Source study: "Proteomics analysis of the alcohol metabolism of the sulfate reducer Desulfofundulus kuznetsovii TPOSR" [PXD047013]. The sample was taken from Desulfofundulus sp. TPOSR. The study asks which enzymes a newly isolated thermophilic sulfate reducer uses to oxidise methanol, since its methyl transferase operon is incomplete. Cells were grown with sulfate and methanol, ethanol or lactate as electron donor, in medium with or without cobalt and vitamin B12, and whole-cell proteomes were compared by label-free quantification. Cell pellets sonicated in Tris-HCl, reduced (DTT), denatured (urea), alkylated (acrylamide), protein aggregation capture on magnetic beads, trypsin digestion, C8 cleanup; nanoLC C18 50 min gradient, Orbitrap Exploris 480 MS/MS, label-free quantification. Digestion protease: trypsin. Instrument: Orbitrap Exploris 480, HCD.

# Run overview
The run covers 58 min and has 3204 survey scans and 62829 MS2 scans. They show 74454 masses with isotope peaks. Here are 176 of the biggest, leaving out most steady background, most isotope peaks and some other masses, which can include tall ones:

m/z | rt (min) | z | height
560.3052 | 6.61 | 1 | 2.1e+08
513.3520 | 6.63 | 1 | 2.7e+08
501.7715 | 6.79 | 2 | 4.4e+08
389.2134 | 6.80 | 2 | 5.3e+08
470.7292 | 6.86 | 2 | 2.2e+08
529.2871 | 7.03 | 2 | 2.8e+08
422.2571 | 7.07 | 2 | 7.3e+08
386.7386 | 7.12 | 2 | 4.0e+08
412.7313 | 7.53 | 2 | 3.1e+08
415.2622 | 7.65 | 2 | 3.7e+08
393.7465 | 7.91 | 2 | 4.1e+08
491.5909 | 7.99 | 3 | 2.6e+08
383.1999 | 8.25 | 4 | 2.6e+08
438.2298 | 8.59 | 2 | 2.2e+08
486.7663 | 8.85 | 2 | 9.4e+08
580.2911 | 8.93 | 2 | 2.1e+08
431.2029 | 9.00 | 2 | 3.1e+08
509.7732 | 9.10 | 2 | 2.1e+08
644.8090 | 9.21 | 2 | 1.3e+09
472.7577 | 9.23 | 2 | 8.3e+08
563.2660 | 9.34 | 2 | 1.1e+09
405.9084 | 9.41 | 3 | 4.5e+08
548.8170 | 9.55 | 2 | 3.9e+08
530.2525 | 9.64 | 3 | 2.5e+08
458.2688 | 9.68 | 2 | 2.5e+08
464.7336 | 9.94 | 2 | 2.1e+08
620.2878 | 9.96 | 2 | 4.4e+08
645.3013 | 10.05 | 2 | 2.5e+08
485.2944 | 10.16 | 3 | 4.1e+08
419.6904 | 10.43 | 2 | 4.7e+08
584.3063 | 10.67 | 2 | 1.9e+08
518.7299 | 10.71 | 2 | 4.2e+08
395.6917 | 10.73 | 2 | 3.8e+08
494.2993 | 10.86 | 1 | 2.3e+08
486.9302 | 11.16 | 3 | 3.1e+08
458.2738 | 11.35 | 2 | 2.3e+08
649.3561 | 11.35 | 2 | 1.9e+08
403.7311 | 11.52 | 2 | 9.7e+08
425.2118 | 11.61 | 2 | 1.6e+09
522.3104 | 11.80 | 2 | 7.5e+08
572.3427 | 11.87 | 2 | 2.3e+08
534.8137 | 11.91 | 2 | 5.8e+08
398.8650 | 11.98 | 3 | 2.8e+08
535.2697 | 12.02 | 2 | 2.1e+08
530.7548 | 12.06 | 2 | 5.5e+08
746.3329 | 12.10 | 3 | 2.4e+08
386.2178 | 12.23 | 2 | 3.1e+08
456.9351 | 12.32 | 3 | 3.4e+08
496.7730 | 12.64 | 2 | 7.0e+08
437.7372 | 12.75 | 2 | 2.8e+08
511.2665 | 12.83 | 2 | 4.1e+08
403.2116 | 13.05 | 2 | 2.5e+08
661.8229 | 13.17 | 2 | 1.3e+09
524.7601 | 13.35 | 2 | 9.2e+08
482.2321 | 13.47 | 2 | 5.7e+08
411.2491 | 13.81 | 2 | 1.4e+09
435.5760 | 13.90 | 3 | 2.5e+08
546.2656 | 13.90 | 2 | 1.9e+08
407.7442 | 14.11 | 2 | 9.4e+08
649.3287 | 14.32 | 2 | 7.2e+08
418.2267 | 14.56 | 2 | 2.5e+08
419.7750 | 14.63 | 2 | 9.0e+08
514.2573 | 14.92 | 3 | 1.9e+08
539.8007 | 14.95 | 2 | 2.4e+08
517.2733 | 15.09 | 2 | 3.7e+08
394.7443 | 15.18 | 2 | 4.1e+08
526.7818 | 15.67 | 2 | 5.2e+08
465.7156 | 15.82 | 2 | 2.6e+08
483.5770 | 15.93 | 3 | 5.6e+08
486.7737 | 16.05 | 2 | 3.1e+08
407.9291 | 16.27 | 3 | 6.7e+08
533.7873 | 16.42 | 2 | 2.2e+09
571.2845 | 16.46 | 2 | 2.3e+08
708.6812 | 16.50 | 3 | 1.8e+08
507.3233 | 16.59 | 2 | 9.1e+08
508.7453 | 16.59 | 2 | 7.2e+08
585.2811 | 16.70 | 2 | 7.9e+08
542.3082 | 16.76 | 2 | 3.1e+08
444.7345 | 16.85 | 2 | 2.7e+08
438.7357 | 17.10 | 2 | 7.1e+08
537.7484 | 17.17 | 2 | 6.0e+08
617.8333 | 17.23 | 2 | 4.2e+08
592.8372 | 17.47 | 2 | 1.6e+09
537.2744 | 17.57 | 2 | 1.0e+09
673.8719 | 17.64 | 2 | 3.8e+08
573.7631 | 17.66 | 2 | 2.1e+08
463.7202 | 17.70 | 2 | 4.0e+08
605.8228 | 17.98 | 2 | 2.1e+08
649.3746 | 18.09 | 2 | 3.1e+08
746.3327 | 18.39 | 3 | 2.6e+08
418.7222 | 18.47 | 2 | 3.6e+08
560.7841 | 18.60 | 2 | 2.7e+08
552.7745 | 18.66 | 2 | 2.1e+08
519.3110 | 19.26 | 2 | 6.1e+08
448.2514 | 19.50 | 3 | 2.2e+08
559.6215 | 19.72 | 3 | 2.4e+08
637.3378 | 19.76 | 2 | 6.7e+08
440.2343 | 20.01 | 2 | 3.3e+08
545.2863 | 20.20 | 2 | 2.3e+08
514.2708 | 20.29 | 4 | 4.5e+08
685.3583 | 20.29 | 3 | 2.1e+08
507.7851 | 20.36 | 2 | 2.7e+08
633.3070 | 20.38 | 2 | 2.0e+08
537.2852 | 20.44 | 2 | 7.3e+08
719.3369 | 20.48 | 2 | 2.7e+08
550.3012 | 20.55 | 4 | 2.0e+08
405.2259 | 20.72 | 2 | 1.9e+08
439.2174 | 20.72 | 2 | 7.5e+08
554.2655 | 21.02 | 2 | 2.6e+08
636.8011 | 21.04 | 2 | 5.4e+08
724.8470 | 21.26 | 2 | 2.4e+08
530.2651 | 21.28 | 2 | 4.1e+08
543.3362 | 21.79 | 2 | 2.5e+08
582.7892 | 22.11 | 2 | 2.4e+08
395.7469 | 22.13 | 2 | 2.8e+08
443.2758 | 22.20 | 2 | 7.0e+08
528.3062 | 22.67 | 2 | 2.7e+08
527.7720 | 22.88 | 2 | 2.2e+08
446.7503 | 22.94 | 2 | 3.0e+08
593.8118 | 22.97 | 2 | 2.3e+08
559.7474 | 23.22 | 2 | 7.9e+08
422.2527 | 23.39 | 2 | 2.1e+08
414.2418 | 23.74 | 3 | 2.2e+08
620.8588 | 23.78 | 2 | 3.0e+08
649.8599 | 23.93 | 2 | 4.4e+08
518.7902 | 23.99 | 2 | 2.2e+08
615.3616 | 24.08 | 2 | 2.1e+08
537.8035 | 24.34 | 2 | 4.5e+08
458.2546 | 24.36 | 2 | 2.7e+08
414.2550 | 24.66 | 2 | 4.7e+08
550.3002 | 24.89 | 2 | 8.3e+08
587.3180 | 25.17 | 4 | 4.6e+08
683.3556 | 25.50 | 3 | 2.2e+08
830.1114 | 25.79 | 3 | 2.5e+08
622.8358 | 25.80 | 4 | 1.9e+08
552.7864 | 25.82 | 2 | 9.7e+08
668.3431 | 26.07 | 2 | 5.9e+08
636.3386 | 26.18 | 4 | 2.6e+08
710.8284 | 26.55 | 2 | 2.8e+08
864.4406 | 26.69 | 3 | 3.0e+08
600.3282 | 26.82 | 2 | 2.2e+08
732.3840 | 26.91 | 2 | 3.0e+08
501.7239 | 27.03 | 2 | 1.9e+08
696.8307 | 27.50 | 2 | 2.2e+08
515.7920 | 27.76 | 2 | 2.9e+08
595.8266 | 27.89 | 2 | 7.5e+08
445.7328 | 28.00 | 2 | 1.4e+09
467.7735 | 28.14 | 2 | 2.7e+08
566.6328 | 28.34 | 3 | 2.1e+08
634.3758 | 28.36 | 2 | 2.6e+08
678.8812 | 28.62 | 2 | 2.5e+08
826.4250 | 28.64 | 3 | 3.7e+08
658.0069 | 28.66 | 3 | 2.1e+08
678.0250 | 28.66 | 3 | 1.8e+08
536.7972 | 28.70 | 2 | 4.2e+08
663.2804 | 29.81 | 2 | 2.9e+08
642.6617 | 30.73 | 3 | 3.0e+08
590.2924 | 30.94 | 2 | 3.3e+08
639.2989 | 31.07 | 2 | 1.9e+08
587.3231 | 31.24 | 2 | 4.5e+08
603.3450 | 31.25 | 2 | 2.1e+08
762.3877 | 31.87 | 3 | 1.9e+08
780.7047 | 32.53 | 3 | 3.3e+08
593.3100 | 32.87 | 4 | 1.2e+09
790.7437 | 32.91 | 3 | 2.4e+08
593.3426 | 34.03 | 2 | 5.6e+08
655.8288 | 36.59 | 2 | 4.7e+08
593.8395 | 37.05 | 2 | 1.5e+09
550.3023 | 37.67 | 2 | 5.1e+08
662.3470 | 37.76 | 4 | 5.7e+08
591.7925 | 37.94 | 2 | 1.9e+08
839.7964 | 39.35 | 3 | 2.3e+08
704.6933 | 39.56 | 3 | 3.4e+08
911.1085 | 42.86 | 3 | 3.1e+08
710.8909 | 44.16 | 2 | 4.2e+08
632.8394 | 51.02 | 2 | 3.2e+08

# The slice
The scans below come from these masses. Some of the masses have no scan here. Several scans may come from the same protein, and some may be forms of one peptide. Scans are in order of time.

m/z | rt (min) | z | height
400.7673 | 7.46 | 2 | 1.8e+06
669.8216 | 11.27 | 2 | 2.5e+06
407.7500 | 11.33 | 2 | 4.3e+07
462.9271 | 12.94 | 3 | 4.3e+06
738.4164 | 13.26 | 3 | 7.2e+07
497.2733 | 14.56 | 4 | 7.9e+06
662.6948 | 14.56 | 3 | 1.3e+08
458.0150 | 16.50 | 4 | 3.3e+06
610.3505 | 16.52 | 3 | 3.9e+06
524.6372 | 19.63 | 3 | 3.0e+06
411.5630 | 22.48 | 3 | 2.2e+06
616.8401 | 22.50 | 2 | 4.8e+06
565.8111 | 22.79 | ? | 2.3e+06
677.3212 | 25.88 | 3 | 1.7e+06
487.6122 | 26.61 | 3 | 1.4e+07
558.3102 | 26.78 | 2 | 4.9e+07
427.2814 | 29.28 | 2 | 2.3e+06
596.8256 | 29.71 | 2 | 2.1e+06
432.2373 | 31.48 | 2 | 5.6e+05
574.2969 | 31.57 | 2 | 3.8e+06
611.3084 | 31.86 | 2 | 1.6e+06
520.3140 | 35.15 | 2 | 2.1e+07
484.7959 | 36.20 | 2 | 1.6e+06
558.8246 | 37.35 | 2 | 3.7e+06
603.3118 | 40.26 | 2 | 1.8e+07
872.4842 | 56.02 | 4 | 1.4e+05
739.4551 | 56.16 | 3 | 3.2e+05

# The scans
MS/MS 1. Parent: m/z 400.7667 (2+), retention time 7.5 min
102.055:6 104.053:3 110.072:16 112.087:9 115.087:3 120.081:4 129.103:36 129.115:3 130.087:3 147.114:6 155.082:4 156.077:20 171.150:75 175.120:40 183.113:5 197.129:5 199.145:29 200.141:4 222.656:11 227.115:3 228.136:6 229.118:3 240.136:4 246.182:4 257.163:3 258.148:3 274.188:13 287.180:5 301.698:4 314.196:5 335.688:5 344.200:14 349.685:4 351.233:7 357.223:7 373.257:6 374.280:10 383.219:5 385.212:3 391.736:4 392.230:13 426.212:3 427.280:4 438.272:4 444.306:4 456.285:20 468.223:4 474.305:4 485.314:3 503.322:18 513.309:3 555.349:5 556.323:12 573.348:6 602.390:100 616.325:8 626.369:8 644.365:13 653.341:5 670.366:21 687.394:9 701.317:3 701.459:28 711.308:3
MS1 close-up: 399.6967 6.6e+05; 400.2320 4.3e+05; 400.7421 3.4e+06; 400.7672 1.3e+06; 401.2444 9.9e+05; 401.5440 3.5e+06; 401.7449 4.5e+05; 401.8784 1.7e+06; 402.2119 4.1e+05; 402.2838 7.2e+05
Annotated peaks: {"147.114": "y1", "246.182": "y2", "374.280": "y3", "503.322": "y4", "602.390": "y5", "301.698": "y5 2+", "701.459": "y6", "351.233": "y6 2+", "199.145": "b2", "555.349": "b5", "129.103": "y1-H2O", "130.087": "y1-NH3", "485.314": "y4-H2O", "171.150": "a2", "229.118": "internal VE", "240.136": "internal EK-H2O", "258.148": "internal EK", "456.285": "internal VVEK", "102.055": "immonium E"}
Call: VVVEKVK
Probability: 99%

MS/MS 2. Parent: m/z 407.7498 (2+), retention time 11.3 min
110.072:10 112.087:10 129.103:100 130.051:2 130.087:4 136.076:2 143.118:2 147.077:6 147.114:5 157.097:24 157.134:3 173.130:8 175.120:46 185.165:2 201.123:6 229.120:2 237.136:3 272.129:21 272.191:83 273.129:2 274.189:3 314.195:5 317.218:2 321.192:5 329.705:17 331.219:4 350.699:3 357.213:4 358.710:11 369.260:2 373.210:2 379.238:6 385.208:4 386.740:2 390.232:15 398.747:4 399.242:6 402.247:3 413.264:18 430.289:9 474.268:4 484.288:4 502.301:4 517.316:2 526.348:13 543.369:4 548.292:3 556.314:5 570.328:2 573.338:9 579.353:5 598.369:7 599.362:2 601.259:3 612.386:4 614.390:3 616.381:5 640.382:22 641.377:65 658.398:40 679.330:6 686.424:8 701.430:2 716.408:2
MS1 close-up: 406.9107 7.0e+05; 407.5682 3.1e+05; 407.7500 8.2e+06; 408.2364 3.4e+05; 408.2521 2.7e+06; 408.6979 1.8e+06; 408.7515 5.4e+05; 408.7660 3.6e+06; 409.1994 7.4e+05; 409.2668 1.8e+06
Annotated peaks: {"175.120": "y1", "331.219": "y2", "430.289": "y3", "543.369": "y4", "272.191": "y4 2+", "658.398": "y5", "329.705": "y5 2+", "379.238": "y6 2+", "157.097": "b2", "272.129": "b3", "385.208": "b4", "640.382": "b6", "314.195": "y2-NH3", "413.264": "y3-NH3", "526.348": "y4-NH3", "641.377": "y5-NH3", "321.192": "y5-NH3 2+", "129.103": "a2", "357.213": "a4", "612.386": "a6", "398.747": "prec-H2O 2+", "399.242": "prec-NH3 2+", "201.123": "internal DI-CO", "229.120": "internal DI", "369.260": "internal IVR", "484.288": "internal DIVR", "112.087": "immonium R-NH3"}
Call: GVDIVRR
Probability: 99%

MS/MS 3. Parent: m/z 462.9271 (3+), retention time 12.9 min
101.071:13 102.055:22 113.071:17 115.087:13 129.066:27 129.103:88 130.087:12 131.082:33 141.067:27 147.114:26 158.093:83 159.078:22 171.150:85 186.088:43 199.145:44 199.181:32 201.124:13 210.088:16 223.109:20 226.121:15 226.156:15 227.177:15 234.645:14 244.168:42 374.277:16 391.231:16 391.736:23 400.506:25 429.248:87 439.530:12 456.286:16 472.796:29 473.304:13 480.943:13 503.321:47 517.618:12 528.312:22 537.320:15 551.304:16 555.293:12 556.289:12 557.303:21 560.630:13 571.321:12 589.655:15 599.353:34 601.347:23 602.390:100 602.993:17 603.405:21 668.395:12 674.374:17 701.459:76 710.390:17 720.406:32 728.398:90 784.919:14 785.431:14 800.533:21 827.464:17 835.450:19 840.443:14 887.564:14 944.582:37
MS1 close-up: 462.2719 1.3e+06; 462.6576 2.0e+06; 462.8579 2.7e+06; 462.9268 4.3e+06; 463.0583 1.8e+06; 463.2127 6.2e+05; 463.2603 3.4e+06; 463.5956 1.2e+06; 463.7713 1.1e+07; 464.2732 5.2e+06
Against scan 1, this peptide measures about 586.24 Da heavier. The peaks in common include scan 1's y1, y3, y4, y5 and y6.
Annotated peaks: {"147.114": "y1", "374.277": "y3", "503.321": "y4", "602.390": "y5", "701.459": "y6", "800.533": "y7", "887.564": "y8", "944.582": "y9", "472.796": "y9 2+", "537.320": "y10 2+", "601.347": "y12 2+", "186.088": "b2", "129.103": "y1-H2O", "130.087": "y1-NH3", "528.312": "y10-H2O 2+", "158.093": "a2", "456.286": "internal VVEK", "102.055": "immonium E"}
Call: NAGAEGSVVVEKVK
Probability: 99%

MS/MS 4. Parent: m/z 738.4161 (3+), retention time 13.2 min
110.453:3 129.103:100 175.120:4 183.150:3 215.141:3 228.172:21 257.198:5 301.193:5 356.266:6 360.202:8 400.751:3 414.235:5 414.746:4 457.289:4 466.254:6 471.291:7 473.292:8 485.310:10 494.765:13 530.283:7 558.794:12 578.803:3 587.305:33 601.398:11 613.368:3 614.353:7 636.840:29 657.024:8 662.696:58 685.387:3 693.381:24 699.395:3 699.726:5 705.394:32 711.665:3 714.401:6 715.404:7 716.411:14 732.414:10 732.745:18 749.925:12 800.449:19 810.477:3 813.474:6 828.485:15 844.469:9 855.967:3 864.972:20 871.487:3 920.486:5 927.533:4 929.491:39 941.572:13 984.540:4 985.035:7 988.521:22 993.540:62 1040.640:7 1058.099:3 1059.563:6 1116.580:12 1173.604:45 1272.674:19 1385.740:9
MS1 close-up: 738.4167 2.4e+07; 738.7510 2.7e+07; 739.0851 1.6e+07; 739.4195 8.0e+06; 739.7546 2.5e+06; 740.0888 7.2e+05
Annotated peaks: {"175.120": "y1", "360.202": "y3", "301.193": "y5 2+", "716.411": "y6", "844.469": "y7", "466.254": "y8 2+", "988.521": "y9", "494.765": "y9 2+", "1059.563": "y10", "530.283": "y10 2+", "1116.580": "y11", "558.794": "y11 2+", "1173.604": "y12", "587.305": "y12 2+", "1272.674": "y13", "636.840": "y13 2+", "693.381": "y14 2+", "749.925": "y15 2+", "800.449": "y16 2+", "864.972": "y17 2+", "929.491": "y18 2+", "993.540": "y19 2+", "662.696": "y19 3+", "705.394": "y20 3+", "228.172": "b2", "356.266": "b3", "485.310": "b4", "614.353": "b5", "715.404": "b6", "828.485": "b7", "414.746": "b7 2+", "941.572": "b8", "471.291": "b8 2+", "1040.640": "b9", "613.368": "b12 2+", "685.387": "b14 2+", "927.533": "b18 2+", "984.540": "b19 2+", "855.967": "y17-H2O 2+", "920.486": "y18-H2O 2+", "985.035": "y19-NH3 2+", "810.477": "b7-H2O", "732.414": "prec-H2O 3+", "732.745": "prec-NH3 3+", "215.141": "internal TI", "257.198": "internal KK"}
Call: VKKEETIIVGGAGSQDKINAR
Probability: 99%

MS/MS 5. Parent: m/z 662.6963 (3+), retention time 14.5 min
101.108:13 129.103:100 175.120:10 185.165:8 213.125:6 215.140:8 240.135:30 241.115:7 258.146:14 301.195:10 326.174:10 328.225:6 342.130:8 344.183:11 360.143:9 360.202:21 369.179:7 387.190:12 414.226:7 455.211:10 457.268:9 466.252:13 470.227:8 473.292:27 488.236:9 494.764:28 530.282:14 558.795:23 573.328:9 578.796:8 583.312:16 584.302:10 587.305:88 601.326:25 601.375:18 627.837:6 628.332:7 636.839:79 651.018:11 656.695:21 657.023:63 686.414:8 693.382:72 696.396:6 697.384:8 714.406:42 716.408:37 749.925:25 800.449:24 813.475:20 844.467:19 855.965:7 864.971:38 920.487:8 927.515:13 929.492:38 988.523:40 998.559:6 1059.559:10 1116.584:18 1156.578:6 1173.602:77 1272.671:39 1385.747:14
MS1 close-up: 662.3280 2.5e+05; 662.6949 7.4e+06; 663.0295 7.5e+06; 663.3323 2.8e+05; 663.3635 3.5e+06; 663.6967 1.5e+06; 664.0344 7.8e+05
Against scan 4, the neutral mass is about 227.16 Da lighter. The peaks in common include scan 4's y12 2+, y13, y13 2+, y14 2+, y15 2+, y16 2+, y17 2+ and y18 2+. Moved by the same mass: scan 4's b4 to 258.146 (b2 here), b5 to 387.190 (b3 here), b6 to 488.236 (b4 here), b7 to 601.326 (b5 here), b8 to 714.406 (b6 here).
Annotated peaks: {"175.120": "y1", "360.202": "y3", "601.375": "y5", "301.195": "y5 2+", "716.408": "y6", "844.467": "y7", "466.252": "y8 2+", "988.523": "y9", "494.764": "y9 2+", "1059.559": "y10", "530.282": "y10 2+", "1116.584": "y11", "558.795": "y11 2+", "1173.602": "y12", "587.305": "y12 2+", "1272.671": "y13", "636.839": "y13 2+", "1385.747": "y14", "693.382": "y14 2+", "749.925": "y15 2+", "800.449": "y16 2+", "864.971": "y17 2+", "929.492": "y18 2+", "258.146": "b2", "387.190": "b3", "488.236": "b4", "601.326": "b5", "714.406": "b6", "813.475": "b7", "927.515": "b9", "998.559": "b10", "414.226": "y7-NH3 2+", "1156.578": "y12-NH3", "578.796": "y12-NH3 2+", "627.837": "y13-H2O 2+", "628.332": "y13-NH3 2+", "855.965": "y17-H2O 2+", "920.487": "y18-H2O 2+", "240.135": "b2-H2O", "369.179": "b3-H2O", "470.227": "b4-H2O", "583.312": "b5-H2O", "696.396": "b6-H2O", "697.384": "b6-NH3", "101.108": "a1", "573.328": "a5", "686.414": "a6", "656.695": "prec-H2O 3+", "657.023": "prec-NH3 3+", "215.140": "internal TI", "326.174": "internal ETI-H2O", "328.225": "internal TII", "342.130": "internal EET-H2O", "344.183": "internal ETI", "360.143": "internal EET", "457.268": "internal ETII"}
Call: KEETIIVGGAGSQDKINAR
Probability: 99%

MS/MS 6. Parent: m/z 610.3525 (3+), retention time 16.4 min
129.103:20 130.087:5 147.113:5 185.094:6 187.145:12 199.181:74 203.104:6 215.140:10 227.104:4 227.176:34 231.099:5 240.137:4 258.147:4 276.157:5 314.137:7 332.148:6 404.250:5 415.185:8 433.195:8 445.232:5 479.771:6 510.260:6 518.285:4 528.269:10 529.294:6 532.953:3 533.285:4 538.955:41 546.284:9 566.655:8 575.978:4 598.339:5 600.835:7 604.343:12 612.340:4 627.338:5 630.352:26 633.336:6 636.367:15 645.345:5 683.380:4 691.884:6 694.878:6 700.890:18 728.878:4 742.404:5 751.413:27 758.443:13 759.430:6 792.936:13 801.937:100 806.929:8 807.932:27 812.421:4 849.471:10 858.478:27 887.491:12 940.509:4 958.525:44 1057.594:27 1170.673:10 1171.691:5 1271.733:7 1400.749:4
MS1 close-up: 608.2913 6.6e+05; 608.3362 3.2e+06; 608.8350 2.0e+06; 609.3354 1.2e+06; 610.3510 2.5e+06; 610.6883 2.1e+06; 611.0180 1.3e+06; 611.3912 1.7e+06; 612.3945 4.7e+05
Annotated peaks: {"147.113": "y1", "276.157": "y2", "404.250": "y3", "630.352": "y5", "758.443": "y6", "887.491": "y7", "958.525": "y8", "479.771": "y8 2+", "1057.594": "y9", "529.294": "y9 2+", "1170.673": "y10", "1271.733": "y11", "636.367": "y11 2+", "700.890": "y12 2+", "751.413": "y13 2+", "801.937": "y14 2+", "858.478": "y15 2+", "227.176": "b2", "129.103": "y1-H2O", "130.087": "y1-NH3", "258.147": "y2-H2O", "612.340": "y5-H2O", "940.509": "y8-H2O", "691.884": "y12-H2O 2+", "742.404": "y13-H2O 2+", "792.936": "y14-H2O 2+", "849.471": "y15-H2O 2+", "199.181": "a2", "604.343": "prec-H2O 3+", "185.094": "internal TT-H2O", "187.145": "internal LT-CO", "203.104": "internal TT", "215.140": "internal LT", "227.104": "internal PE", "231.099": "internal TE", "314.137": "internal TTE-H2O", "332.148": "internal TTE", "433.195": "internal TTET", "445.232": "internal LTTE"}
Call: ILTTETLVAEKPEKEK
Probability: 99%

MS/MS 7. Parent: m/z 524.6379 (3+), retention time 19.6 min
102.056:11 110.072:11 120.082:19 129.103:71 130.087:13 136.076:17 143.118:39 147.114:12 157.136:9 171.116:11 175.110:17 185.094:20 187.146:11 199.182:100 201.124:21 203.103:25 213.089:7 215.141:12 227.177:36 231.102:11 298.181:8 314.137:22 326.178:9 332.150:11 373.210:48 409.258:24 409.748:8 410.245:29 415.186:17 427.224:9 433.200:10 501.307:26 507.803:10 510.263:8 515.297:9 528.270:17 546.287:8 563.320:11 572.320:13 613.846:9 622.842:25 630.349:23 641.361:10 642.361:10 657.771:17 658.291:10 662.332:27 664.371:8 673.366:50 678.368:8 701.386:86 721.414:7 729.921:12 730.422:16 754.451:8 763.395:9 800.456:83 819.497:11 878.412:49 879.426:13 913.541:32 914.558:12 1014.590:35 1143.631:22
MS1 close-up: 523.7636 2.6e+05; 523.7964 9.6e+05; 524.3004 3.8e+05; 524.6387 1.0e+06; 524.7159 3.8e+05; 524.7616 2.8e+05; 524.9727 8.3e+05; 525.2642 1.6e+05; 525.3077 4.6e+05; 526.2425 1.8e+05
Compared with scan 6, this peptide measures about 257.14 Da lighter. Shared peaks include that scan's b2 and y1. Moved by the same mass: scan 6's y5 to 373.210 (y3 here), y6 to 501.307 (y4 here), y7 to 630.349 (y5 here), y8 to 701.386 (y6 here), y9 to 800.456 (y7 here).
Annotated peaks: {"147.114": "y1", "373.210": "y3", "501.307": "y4", "630.349": "y5", "701.386": "y6", "800.456": "y7", "913.541": "y8", "1014.590": "y9", "507.803": "y9 2+", "1143.631": "y10", "572.320": "y10 2+", "622.842": "y11 2+", "673.366": "y12 2+", "227.177": "b2", "129.103": "y1-H2O", "130.087": "y1-NH3", "563.320": "y10-H2O 2+", "199.182": "a2", "143.118": "internal VA-CO", "171.116": "internal VA", "175.110": "internal TT-CO", "185.094": "internal TT-H2O", "187.146": "internal LT-CO", "203.103": "internal TT", "215.141": "internal LT", "102.056": "immonium E"}
Call: ILTTETLVAEKPEK
Probability: 99%

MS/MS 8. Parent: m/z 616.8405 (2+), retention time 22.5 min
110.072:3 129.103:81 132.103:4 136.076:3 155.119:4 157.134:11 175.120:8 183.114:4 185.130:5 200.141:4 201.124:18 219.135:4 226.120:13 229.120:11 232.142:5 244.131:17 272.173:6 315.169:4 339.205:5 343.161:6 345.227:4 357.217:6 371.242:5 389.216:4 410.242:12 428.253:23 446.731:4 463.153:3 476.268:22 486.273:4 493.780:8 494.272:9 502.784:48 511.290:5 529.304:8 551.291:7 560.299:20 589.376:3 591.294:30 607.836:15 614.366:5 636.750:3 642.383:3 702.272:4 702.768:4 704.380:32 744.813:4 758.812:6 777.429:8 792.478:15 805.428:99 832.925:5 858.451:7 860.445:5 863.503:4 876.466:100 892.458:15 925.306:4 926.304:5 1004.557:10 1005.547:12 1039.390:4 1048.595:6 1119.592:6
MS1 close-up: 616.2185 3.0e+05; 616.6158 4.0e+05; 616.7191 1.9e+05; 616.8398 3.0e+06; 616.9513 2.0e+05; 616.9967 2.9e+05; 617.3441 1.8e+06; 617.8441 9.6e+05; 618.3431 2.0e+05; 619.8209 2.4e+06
Annotated peaks: {"175.120": "y1", "232.142": "y2", "345.227": "y3", "476.268": "y4", "591.294": "y5", "704.380": "y6", "805.428": "y7", "876.466": "y8", "1004.557": "y9", "502.784": "y9 2+", "1119.592": "y10", "560.299": "y10 2+", "229.120": "b2", "357.217": "b3", "428.253": "b4", "529.304": "b5", "642.383": "b6", "858.451": "y8-H2O", "493.780": "y9-H2O 2+", "494.272": "y9-NH3 2+", "551.291": "y10-H2O 2+", "339.205": "b3-H2O", "410.242": "b4-H2O", "511.290": "b5-H2O", "201.124": "a2", "607.836": "prec-H2O 2+", "200.141": "internal KA", "244.131": "internal DK", "315.169": "internal DKA"}
Call: LDKATIDMLGR
Probability: 99%

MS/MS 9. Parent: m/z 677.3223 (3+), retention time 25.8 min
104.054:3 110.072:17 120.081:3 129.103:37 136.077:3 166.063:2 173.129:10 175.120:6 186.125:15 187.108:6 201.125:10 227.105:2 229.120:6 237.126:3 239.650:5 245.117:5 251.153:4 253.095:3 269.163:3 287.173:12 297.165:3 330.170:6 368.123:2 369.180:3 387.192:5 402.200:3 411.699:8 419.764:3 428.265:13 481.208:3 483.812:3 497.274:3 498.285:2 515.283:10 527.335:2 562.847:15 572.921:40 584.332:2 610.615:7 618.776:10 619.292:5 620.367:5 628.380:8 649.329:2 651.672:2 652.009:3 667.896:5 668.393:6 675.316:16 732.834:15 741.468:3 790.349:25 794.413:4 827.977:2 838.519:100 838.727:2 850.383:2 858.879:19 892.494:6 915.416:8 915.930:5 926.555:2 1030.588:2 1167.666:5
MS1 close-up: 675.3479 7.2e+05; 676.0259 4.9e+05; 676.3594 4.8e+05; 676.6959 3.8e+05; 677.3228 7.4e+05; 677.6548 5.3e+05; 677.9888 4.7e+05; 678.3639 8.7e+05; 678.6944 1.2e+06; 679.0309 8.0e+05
Annotated peaks: {"175.120": "y1", "239.650": "y3 2+", "297.165": "y4 2+", "411.699": "y6 2+", "618.776": "y10 2+", "675.316": "y11 2+", "732.834": "y12 2+", "790.349": "y13 2+", "858.879": "y14 2+", "572.921": "y14 3+", "915.416": "y15 2+", "610.615": "y15 3+", "201.125": "b2", "794.413": "b7", "850.383": "b15 2+", "173.129": "a2", "368.123": "internal HDD", "481.208": "internal IHDD", "104.054": "immonium M", "110.072": "immonium H", "120.081": "immonium F"}
Call: SLIHDDLPAMDNDDFRR
Probability: 99%

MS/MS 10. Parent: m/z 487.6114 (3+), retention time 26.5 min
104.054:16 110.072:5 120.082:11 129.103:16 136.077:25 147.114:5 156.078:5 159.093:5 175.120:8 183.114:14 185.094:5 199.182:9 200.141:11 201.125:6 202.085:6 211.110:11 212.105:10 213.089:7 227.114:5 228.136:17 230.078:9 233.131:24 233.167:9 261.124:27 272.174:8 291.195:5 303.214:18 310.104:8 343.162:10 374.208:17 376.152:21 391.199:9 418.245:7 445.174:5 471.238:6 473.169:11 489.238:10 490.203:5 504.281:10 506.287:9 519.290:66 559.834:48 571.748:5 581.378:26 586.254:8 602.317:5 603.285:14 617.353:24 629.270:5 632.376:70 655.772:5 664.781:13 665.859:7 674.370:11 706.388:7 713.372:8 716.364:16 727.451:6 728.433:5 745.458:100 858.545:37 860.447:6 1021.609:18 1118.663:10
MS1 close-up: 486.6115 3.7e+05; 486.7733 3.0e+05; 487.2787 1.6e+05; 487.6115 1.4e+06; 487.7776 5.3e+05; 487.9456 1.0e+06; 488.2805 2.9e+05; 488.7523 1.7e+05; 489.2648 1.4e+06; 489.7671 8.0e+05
Annotated peaks: {"147.114": "y1", "303.214": "y2", "418.245": "y3", "519.290": "y4", "632.376": "y5", "745.458": "y6", "858.545": "y7", "1021.609": "y8", "1118.663": "y9", "559.834": "y9 2+", "617.353": "y10 2+", "674.370": "y11 2+", "228.136": "b2", "343.162": "b3", "603.285": "b5", "716.364": "b6", "129.103": "y1-H2O", "727.451": "y6-H2O", "728.433": "y6-NH3", "665.859": "y11-NH3 2+", "211.110": "b2-NH3", "586.254": "b5-NH3", "200.141": "a2", "185.094": "internal DP-CO", "202.085": "internal ND-CO", "213.089": "internal DP", "230.078": "internal ND", "233.131": "internal PY-CO", "261.124": "internal PY", "374.208": "internal PYI", "376.152": "internal DPY", "489.238": "internal DPYI", "136.077": "immonium Y"}
Call: LNDPYILITDRK
Probability: 99%

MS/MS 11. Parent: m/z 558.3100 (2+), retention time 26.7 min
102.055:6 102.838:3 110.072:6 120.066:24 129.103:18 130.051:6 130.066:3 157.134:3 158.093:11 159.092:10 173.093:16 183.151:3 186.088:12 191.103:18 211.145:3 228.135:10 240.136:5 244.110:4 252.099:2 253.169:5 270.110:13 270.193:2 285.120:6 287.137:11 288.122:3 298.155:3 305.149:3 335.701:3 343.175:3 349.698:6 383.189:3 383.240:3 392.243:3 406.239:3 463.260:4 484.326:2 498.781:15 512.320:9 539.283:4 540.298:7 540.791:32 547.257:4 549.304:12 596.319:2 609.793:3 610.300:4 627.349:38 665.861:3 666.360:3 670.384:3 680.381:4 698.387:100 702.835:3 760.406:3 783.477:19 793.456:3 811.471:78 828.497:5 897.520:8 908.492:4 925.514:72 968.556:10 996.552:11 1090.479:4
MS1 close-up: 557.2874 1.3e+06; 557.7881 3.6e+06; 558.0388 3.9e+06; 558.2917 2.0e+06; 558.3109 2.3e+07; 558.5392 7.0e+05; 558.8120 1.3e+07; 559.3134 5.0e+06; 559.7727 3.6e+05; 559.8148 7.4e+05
Annotated peaks: {"120.066": "y1", "191.103": "y2", "305.149": "y3", "270.193": "b2", "512.320": "b4", "627.349": "b5", "698.387": "b6", "349.698": "b6 2+", "811.471": "b7", "406.239": "b7 2+", "925.514": "b8", "463.260": "b8 2+", "996.552": "b9", "498.781": "b9 2+", "102.055": "y1-H2O", "173.093": "y2-H2O", "287.137": "y3-H2O", "288.122": "y3-NH3", "253.169": "b2-NH3", "680.381": "b6-H2O", "793.456": "b7-H2O", "908.492": "b8-NH3", "484.326": "a4", "783.477": "a7", "897.520": "a8", "968.556": "a9", "549.304": "prec-H2O 2+", "158.093": "internal NA-CO", "186.088": "internal NA", "228.135": "internal LN"}
Call: LRIEDALNAT
Probability: 99%

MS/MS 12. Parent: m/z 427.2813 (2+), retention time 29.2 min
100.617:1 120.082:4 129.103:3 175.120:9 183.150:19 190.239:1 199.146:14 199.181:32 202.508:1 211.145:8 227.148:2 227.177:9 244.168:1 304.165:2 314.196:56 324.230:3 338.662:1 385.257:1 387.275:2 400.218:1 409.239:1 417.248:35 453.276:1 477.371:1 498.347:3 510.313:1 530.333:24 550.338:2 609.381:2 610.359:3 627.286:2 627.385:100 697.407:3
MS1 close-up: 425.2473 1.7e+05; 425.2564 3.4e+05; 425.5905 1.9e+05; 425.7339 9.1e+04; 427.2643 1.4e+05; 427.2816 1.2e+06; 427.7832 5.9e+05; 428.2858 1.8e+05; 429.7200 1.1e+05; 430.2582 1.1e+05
Annotated peaks: {"175.120": "y1", "304.165": "y2", "417.248": "y3", "530.333": "y4", "627.385": "y5", "314.196": "y5 2+", "227.177": "b2", "324.230": "b3", "400.218": "y3-NH3", "609.381": "y5-H2O", "610.359": "y5-NH3", "199.181": "a2", "183.150": "internal LP-CO", "211.145": "internal LP", "453.276": "internal PILE"}
Call: LLPILER
Probability: 99%

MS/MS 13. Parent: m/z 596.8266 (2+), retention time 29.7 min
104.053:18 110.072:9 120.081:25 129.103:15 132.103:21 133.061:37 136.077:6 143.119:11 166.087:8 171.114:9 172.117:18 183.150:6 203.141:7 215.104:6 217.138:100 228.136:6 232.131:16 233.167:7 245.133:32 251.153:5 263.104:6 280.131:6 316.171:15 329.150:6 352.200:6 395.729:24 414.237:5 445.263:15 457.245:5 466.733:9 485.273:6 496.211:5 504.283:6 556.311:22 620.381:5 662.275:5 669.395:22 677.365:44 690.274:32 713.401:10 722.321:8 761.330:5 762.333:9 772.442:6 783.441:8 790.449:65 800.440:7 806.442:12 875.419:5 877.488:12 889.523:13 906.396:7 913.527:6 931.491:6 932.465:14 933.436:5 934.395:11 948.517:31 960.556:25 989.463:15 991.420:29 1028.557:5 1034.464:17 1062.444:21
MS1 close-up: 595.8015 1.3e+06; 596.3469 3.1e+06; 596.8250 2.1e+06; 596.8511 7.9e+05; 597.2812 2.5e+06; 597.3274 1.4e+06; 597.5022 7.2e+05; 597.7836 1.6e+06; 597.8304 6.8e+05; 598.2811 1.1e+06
Annotated peaks: {"166.087": "y1", "280.131": "y2", "620.381": "y5", "806.442": "y7", "877.488": "y8", "948.517": "y9", "245.133": "b2", "316.171": "b3", "800.440": "b8", "913.527": "b9", "263.104": "y2-NH3", "931.491": "y9-NH3", "217.138": "a2", "772.442": "a8", "329.150": "internal AAGE", "414.237": "internal GEKV", "104.053": "immonium M", "120.081": "immonium F"}
Call: MIAAGEKVINF
Probability: 99%

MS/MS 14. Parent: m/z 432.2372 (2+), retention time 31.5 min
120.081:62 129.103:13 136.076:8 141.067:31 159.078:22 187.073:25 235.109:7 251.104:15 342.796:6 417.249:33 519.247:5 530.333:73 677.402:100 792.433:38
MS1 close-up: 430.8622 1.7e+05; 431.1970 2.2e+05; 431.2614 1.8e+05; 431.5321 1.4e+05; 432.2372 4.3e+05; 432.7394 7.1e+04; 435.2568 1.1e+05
Annotated peaks: {"417.249": "y3", "530.333": "y4", "677.402": "y5", "792.433": "y6", "187.073": "b2", "159.078": "a2", "120.081": "immonium F"}
Call: ADFLREL
Probability: 99%

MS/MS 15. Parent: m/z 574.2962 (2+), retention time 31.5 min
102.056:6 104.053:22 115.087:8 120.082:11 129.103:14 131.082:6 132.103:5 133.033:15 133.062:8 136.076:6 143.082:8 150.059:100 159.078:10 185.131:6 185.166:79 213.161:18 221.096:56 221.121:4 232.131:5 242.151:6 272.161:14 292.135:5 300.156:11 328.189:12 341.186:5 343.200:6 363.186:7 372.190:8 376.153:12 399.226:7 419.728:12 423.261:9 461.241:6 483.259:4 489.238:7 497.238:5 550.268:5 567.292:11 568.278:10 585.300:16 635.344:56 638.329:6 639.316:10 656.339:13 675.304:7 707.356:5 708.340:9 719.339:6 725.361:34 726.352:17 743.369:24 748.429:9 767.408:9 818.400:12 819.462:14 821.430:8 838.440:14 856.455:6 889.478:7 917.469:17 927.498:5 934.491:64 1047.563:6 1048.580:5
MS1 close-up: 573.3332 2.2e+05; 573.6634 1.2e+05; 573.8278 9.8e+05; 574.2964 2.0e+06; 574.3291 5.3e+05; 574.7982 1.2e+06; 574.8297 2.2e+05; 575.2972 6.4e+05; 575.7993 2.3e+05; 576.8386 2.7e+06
Annotated peaks: {"150.059": "y1", "221.096": "y2", "292.135": "y3", "159.078": "b2", "272.161": "b3", "585.300": "b6", "656.339": "b7", "743.369": "b8", "856.455": "b9", "927.498": "b10", "497.238": "b5-NH3", "567.292": "b6-H2O", "568.278": "b6-NH3", "638.329": "b7-H2O", "639.316": "b7-NH3", "725.361": "b8-H2O", "726.352": "b8-NH3", "838.440": "b9-H2O", "131.082": "a2", "115.087": "internal AA-CO", "143.082": "internal AA", "185.131": "internal AL", "242.151": "internal LQ", "343.200": "internal AASI", "104.053": "immonium M"}
Call: SALQNAASIAAM
Probability: 99%

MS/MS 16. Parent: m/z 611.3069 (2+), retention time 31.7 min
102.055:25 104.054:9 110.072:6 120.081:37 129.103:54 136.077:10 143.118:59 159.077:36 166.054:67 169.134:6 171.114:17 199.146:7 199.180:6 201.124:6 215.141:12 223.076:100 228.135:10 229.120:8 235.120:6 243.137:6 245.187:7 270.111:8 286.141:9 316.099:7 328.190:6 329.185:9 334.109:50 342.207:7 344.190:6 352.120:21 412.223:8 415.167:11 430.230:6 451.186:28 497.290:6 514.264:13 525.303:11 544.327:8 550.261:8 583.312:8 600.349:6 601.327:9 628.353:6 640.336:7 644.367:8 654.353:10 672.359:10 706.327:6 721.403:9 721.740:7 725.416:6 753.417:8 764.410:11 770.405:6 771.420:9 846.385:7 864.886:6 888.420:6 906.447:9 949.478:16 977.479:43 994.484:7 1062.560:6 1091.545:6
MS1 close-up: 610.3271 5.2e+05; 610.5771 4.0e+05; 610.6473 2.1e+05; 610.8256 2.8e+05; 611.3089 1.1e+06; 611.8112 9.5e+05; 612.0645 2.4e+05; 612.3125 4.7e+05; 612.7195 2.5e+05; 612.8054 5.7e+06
Annotated peaks: {"166.054": "y1", "223.076": "y2", "352.120": "y3", "451.186": "y4", "550.261": "y5", "994.484": "y9", "171.114": "b2", "228.135": "b3", "329.185": "b4", "430.230": "b5", "672.359": "b7", "771.420": "b8", "159.077": "y2-CH4SO", "334.109": "y3-H2O", "412.223": "b5-H2O", "525.303": "b6-H2O", "654.353": "b7-H2O", "753.417": "b8-H2O", "143.118": "a2", "644.367": "a7", "199.146": "internal VV", "201.124": "internal EV-CO", "215.141": "internal TL", "229.120": "internal EV", "243.137": "internal LE", "286.141": "internal VEG", "328.190": "internal EVV", "342.207": "internal LEV", "102.055": "immonium E", "104.054": "immonium M"}
Call: GIGTTLEVVEGM[Oxidation]
Probability: 99%

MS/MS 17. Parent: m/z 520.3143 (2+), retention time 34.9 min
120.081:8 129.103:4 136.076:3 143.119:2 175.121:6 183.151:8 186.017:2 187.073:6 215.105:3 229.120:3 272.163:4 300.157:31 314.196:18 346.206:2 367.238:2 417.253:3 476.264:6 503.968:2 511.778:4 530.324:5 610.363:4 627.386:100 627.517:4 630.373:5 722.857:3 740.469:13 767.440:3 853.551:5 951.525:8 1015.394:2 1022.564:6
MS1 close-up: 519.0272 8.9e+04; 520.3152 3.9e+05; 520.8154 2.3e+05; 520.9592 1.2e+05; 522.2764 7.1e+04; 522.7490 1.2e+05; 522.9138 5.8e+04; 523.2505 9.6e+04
Against scan 12, this peptide measures about 186.07 Da heavier. Recurring here: scan 12's y1, y3, y4, y5 and y5 2+.
Annotated peaks: {"175.121": "y1", "417.253": "y3", "530.324": "y4", "627.386": "y5", "314.196": "y5 2+", "740.469": "y6", "853.551": "y7", "187.073": "b2", "300.157": "b3", "610.363": "y5-NH3", "272.163": "a3", "229.120": "internal DL"}
Call: ADLLPILER
Probability: 99%

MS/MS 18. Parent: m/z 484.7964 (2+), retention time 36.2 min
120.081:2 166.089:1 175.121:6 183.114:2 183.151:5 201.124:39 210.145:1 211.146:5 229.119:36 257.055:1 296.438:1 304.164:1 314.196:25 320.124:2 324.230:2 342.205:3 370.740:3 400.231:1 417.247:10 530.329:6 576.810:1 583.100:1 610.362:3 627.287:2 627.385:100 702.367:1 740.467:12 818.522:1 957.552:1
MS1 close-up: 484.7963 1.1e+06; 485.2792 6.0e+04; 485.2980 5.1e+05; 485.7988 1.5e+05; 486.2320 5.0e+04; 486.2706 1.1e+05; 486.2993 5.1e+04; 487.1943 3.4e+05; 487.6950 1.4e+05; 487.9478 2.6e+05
Relative to scan 17, the neutral mass is about 71.04 Da lighter. The peaks in common include that scan's y1, y3, y4, y5, y5 2+ and y6. Shifted by that mass: that scan's b3 to 229.119 (b2 here).
Annotated peaks: {"175.121": "y1", "304.164": "y2", "417.247": "y3", "530.329": "y4", "627.385": "y5", "314.196": "y5 2+", "740.467": "y6", "370.740": "y6 2+", "229.119": "b2", "342.205": "b3", "610.362": "y5-NH3", "201.124": "a2", "183.151": "internal LP-CO", "211.146": "internal LP", "324.230": "internal LLP"}
Call: DLLPILER
Probability: 99%

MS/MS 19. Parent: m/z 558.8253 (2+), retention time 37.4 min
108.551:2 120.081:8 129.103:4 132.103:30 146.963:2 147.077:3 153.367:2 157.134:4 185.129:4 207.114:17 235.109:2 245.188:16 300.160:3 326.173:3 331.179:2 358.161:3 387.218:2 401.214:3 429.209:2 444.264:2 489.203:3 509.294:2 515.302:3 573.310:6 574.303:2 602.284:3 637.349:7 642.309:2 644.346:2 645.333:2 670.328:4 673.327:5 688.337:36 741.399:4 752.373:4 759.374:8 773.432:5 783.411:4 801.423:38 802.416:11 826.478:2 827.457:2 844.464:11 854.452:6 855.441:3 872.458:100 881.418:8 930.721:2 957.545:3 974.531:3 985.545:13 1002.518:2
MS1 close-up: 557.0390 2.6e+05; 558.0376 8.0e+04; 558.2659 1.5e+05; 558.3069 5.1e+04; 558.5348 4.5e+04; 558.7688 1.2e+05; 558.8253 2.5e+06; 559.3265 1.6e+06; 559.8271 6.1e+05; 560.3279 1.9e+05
Annotated peaks: {"132.103": "y1", "245.188": "y2", "331.179": "b3", "444.264": "b4", "573.310": "b5", "688.337": "b6", "801.423": "b7", "401.214": "b7 2+", "872.458": "b8", "985.545": "b9", "670.328": "b6-H2O", "783.411": "b7-H2O", "854.452": "b8-H2O", "855.441": "b8-NH3", "773.432": "a7", "844.464": "a8", "957.545": "a9", "157.134": "internal IA-CO", "185.129": "internal IA", "358.161": "internal LED", "489.203": "internal MLED"}
Call: KAMLEDIAIL
Probability: 99%

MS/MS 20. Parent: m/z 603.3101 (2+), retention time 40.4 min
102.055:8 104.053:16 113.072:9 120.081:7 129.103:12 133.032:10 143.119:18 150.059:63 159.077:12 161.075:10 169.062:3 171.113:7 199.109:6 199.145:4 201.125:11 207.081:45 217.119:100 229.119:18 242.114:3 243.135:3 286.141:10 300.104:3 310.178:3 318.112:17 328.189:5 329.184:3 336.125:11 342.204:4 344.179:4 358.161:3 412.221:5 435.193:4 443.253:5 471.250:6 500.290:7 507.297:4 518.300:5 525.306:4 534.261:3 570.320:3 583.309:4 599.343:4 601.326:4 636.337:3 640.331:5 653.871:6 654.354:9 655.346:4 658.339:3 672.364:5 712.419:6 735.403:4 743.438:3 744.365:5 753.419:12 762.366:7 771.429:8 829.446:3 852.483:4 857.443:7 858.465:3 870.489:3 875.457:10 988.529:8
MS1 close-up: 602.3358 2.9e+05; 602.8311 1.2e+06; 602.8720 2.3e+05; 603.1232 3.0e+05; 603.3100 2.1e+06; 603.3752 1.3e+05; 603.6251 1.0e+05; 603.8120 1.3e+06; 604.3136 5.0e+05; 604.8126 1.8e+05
Compared with scan 16, the neutral mass is about 15.99 Da lighter. The peaks in common include that scan's b2, b4, b7 and b8. Moved by the same mass: scan 16's y1 to 150.059, y2 to 207.081, y3 to 336.125, y4 to 435.193, y5 to 534.261.
Annotated peaks: {"150.059": "y1", "207.081": "y2", "336.125": "y3", "435.193": "y4", "534.261": "y5", "171.113": "b2", "329.184": "b4", "672.364": "b7", "771.429": "b8", "870.489": "b9", "318.112": "y3-H2O", "412.221": "b5-H2O", "525.306": "b6-H2O", "654.354": "b7-H2O", "753.419": "b8-H2O", "852.483": "b9-H2O", "143.119": "a2", "743.438": "a8", "286.141": "internal VEG", "310.178": "internal EVV-H2O", "328.189": "internal EVV", "342.204": "internal LEV", "443.253": "internal TLEV", "102.055": "immonium E", "104.053": "immonium M"}
Call: GIGTTLEVVEGM
Probability: 99%

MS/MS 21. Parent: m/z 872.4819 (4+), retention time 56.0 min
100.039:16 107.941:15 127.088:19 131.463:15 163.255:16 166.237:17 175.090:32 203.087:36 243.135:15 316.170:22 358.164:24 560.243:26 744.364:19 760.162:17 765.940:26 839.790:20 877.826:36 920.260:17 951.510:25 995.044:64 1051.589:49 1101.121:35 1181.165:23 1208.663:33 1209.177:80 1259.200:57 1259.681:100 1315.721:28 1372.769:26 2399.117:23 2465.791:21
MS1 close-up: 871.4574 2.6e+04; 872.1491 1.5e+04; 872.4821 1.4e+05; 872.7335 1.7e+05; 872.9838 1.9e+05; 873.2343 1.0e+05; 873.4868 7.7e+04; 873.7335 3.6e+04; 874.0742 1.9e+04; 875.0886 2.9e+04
Annotated peaks: {"765.940": "y14 2+", "951.510": "y17 2+", "995.044": "y18 2+", "1051.589": "y19 2+", "1101.121": "y20 2+", "1208.663": "y23 2+", "1259.200": "y24 2+", "839.790": "y24 3+", "1315.721": "y25 2+", "203.087": "b2", "316.170": "b3", "560.243": "b5", "744.364": "b7", "175.090": "a2", "243.135": "internal LE", "358.164": "internal LED"}
Call: AMLEDIAILTGGTVISEELGLKLDKATIDMLGR
Probability: 90%

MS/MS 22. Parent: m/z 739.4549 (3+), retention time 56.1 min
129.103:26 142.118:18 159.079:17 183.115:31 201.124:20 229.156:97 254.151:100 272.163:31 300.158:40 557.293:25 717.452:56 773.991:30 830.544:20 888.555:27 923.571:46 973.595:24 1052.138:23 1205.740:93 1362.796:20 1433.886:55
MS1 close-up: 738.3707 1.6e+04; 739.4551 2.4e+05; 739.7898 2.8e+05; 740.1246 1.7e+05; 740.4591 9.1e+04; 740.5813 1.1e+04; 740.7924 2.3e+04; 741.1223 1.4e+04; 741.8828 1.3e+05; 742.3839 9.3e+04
Annotated peaks: {"229.156": "y2", "1433.886": "y13", "717.452": "y13 2+", "773.991": "y14 2+", "830.544": "y15 2+", "923.571": "y17 2+", "1052.138": "y20 2+", "201.124": "b2", "272.163": "b3", "557.293": "b6", "1205.740": "y11-H2O", "183.115": "b2-H2O", "254.151": "b3-H2O", "159.079": "internal SA", "300.158": "internal ADL"}
Call: ISAVADLLPILERIVQAGKPL
Probability: 90%

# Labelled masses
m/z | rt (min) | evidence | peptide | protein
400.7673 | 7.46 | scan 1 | VVVEKVK | groEL
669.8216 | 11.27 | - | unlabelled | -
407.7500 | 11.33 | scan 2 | GVDIVRR | groEL
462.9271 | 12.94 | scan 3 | NAGAEGSVVVEKVK | groEL
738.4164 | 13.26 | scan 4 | VKKEETIIVGGAGSQDKINAR | groEL
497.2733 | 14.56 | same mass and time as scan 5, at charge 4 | KEETIIVGGAGSQDKINAR | groEL
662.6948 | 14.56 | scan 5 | KEETIIVGGAGSQDKINAR | groEL
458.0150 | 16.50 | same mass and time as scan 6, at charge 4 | ILTTETLVAEKPEKEK | groEL
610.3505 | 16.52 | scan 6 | ILTTETLVAEKPEKEK | groEL
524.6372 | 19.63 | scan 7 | ILTTETLVAEKPEK | groEL
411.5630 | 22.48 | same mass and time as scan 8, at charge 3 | LDKATIDMLGR | groEL
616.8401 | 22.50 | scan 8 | LDKATIDMLGR | groEL
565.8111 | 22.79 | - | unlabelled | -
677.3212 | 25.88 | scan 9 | SLIHDDLPAMDNDDFRR | Farnesyl diphosphate synthase (A0A1M6I681)
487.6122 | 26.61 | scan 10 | LNDPYILITDRK | groEL
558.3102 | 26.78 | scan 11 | LRIEDALNAT | groEL
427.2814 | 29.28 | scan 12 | LLPILER | groEL
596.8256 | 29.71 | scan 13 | MIAAGEKVINF | Aminotransferase (A0A1M6BQT0)
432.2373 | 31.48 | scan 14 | ADFLREL | Farnesyl diphosphate synthase (A0A1M6I681)
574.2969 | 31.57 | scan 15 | SALQNAASIAAM | groEL
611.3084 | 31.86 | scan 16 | GIGTTLEVVEGM[Oxidation] | groEL
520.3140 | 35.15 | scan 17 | ADLLPILER | groEL
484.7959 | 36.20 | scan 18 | DLLPILER | groEL
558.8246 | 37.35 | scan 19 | KAMLEDIAIL | groEL
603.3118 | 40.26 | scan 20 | GIGTTLEVVEGM | groEL
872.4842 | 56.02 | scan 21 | AMLEDIAILTGGTVISEELGLKLDKATIDMLGR | groEL
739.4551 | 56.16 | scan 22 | ISAVADLLPILERIVQAGKPL | groEL

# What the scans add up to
- Scans 1, 2, 3, 4, 5, 6, 7, 8, 10, 11, 12, 15, 16, 17, 18, 19, 20, 21 and 22: 18 peptides of Chaperonin GroEL (groEL, A0A1M6E6S5, Desulfofundulus thermosubterraneus). These scans cover residues 181-192, 214-246, 285-318, 324-344, 393-402, 438-444, 456-469 and 501-528 of its 539 residues.
- Scans 9 and 14: 2 peptides of Farnesyl diphosphate synthase (SAMN02745219_02213, A0A1M6I681, Desulfofundulus thermosubterraneus). These scans cover residues 80-96 and 281-287 of its 296 residues.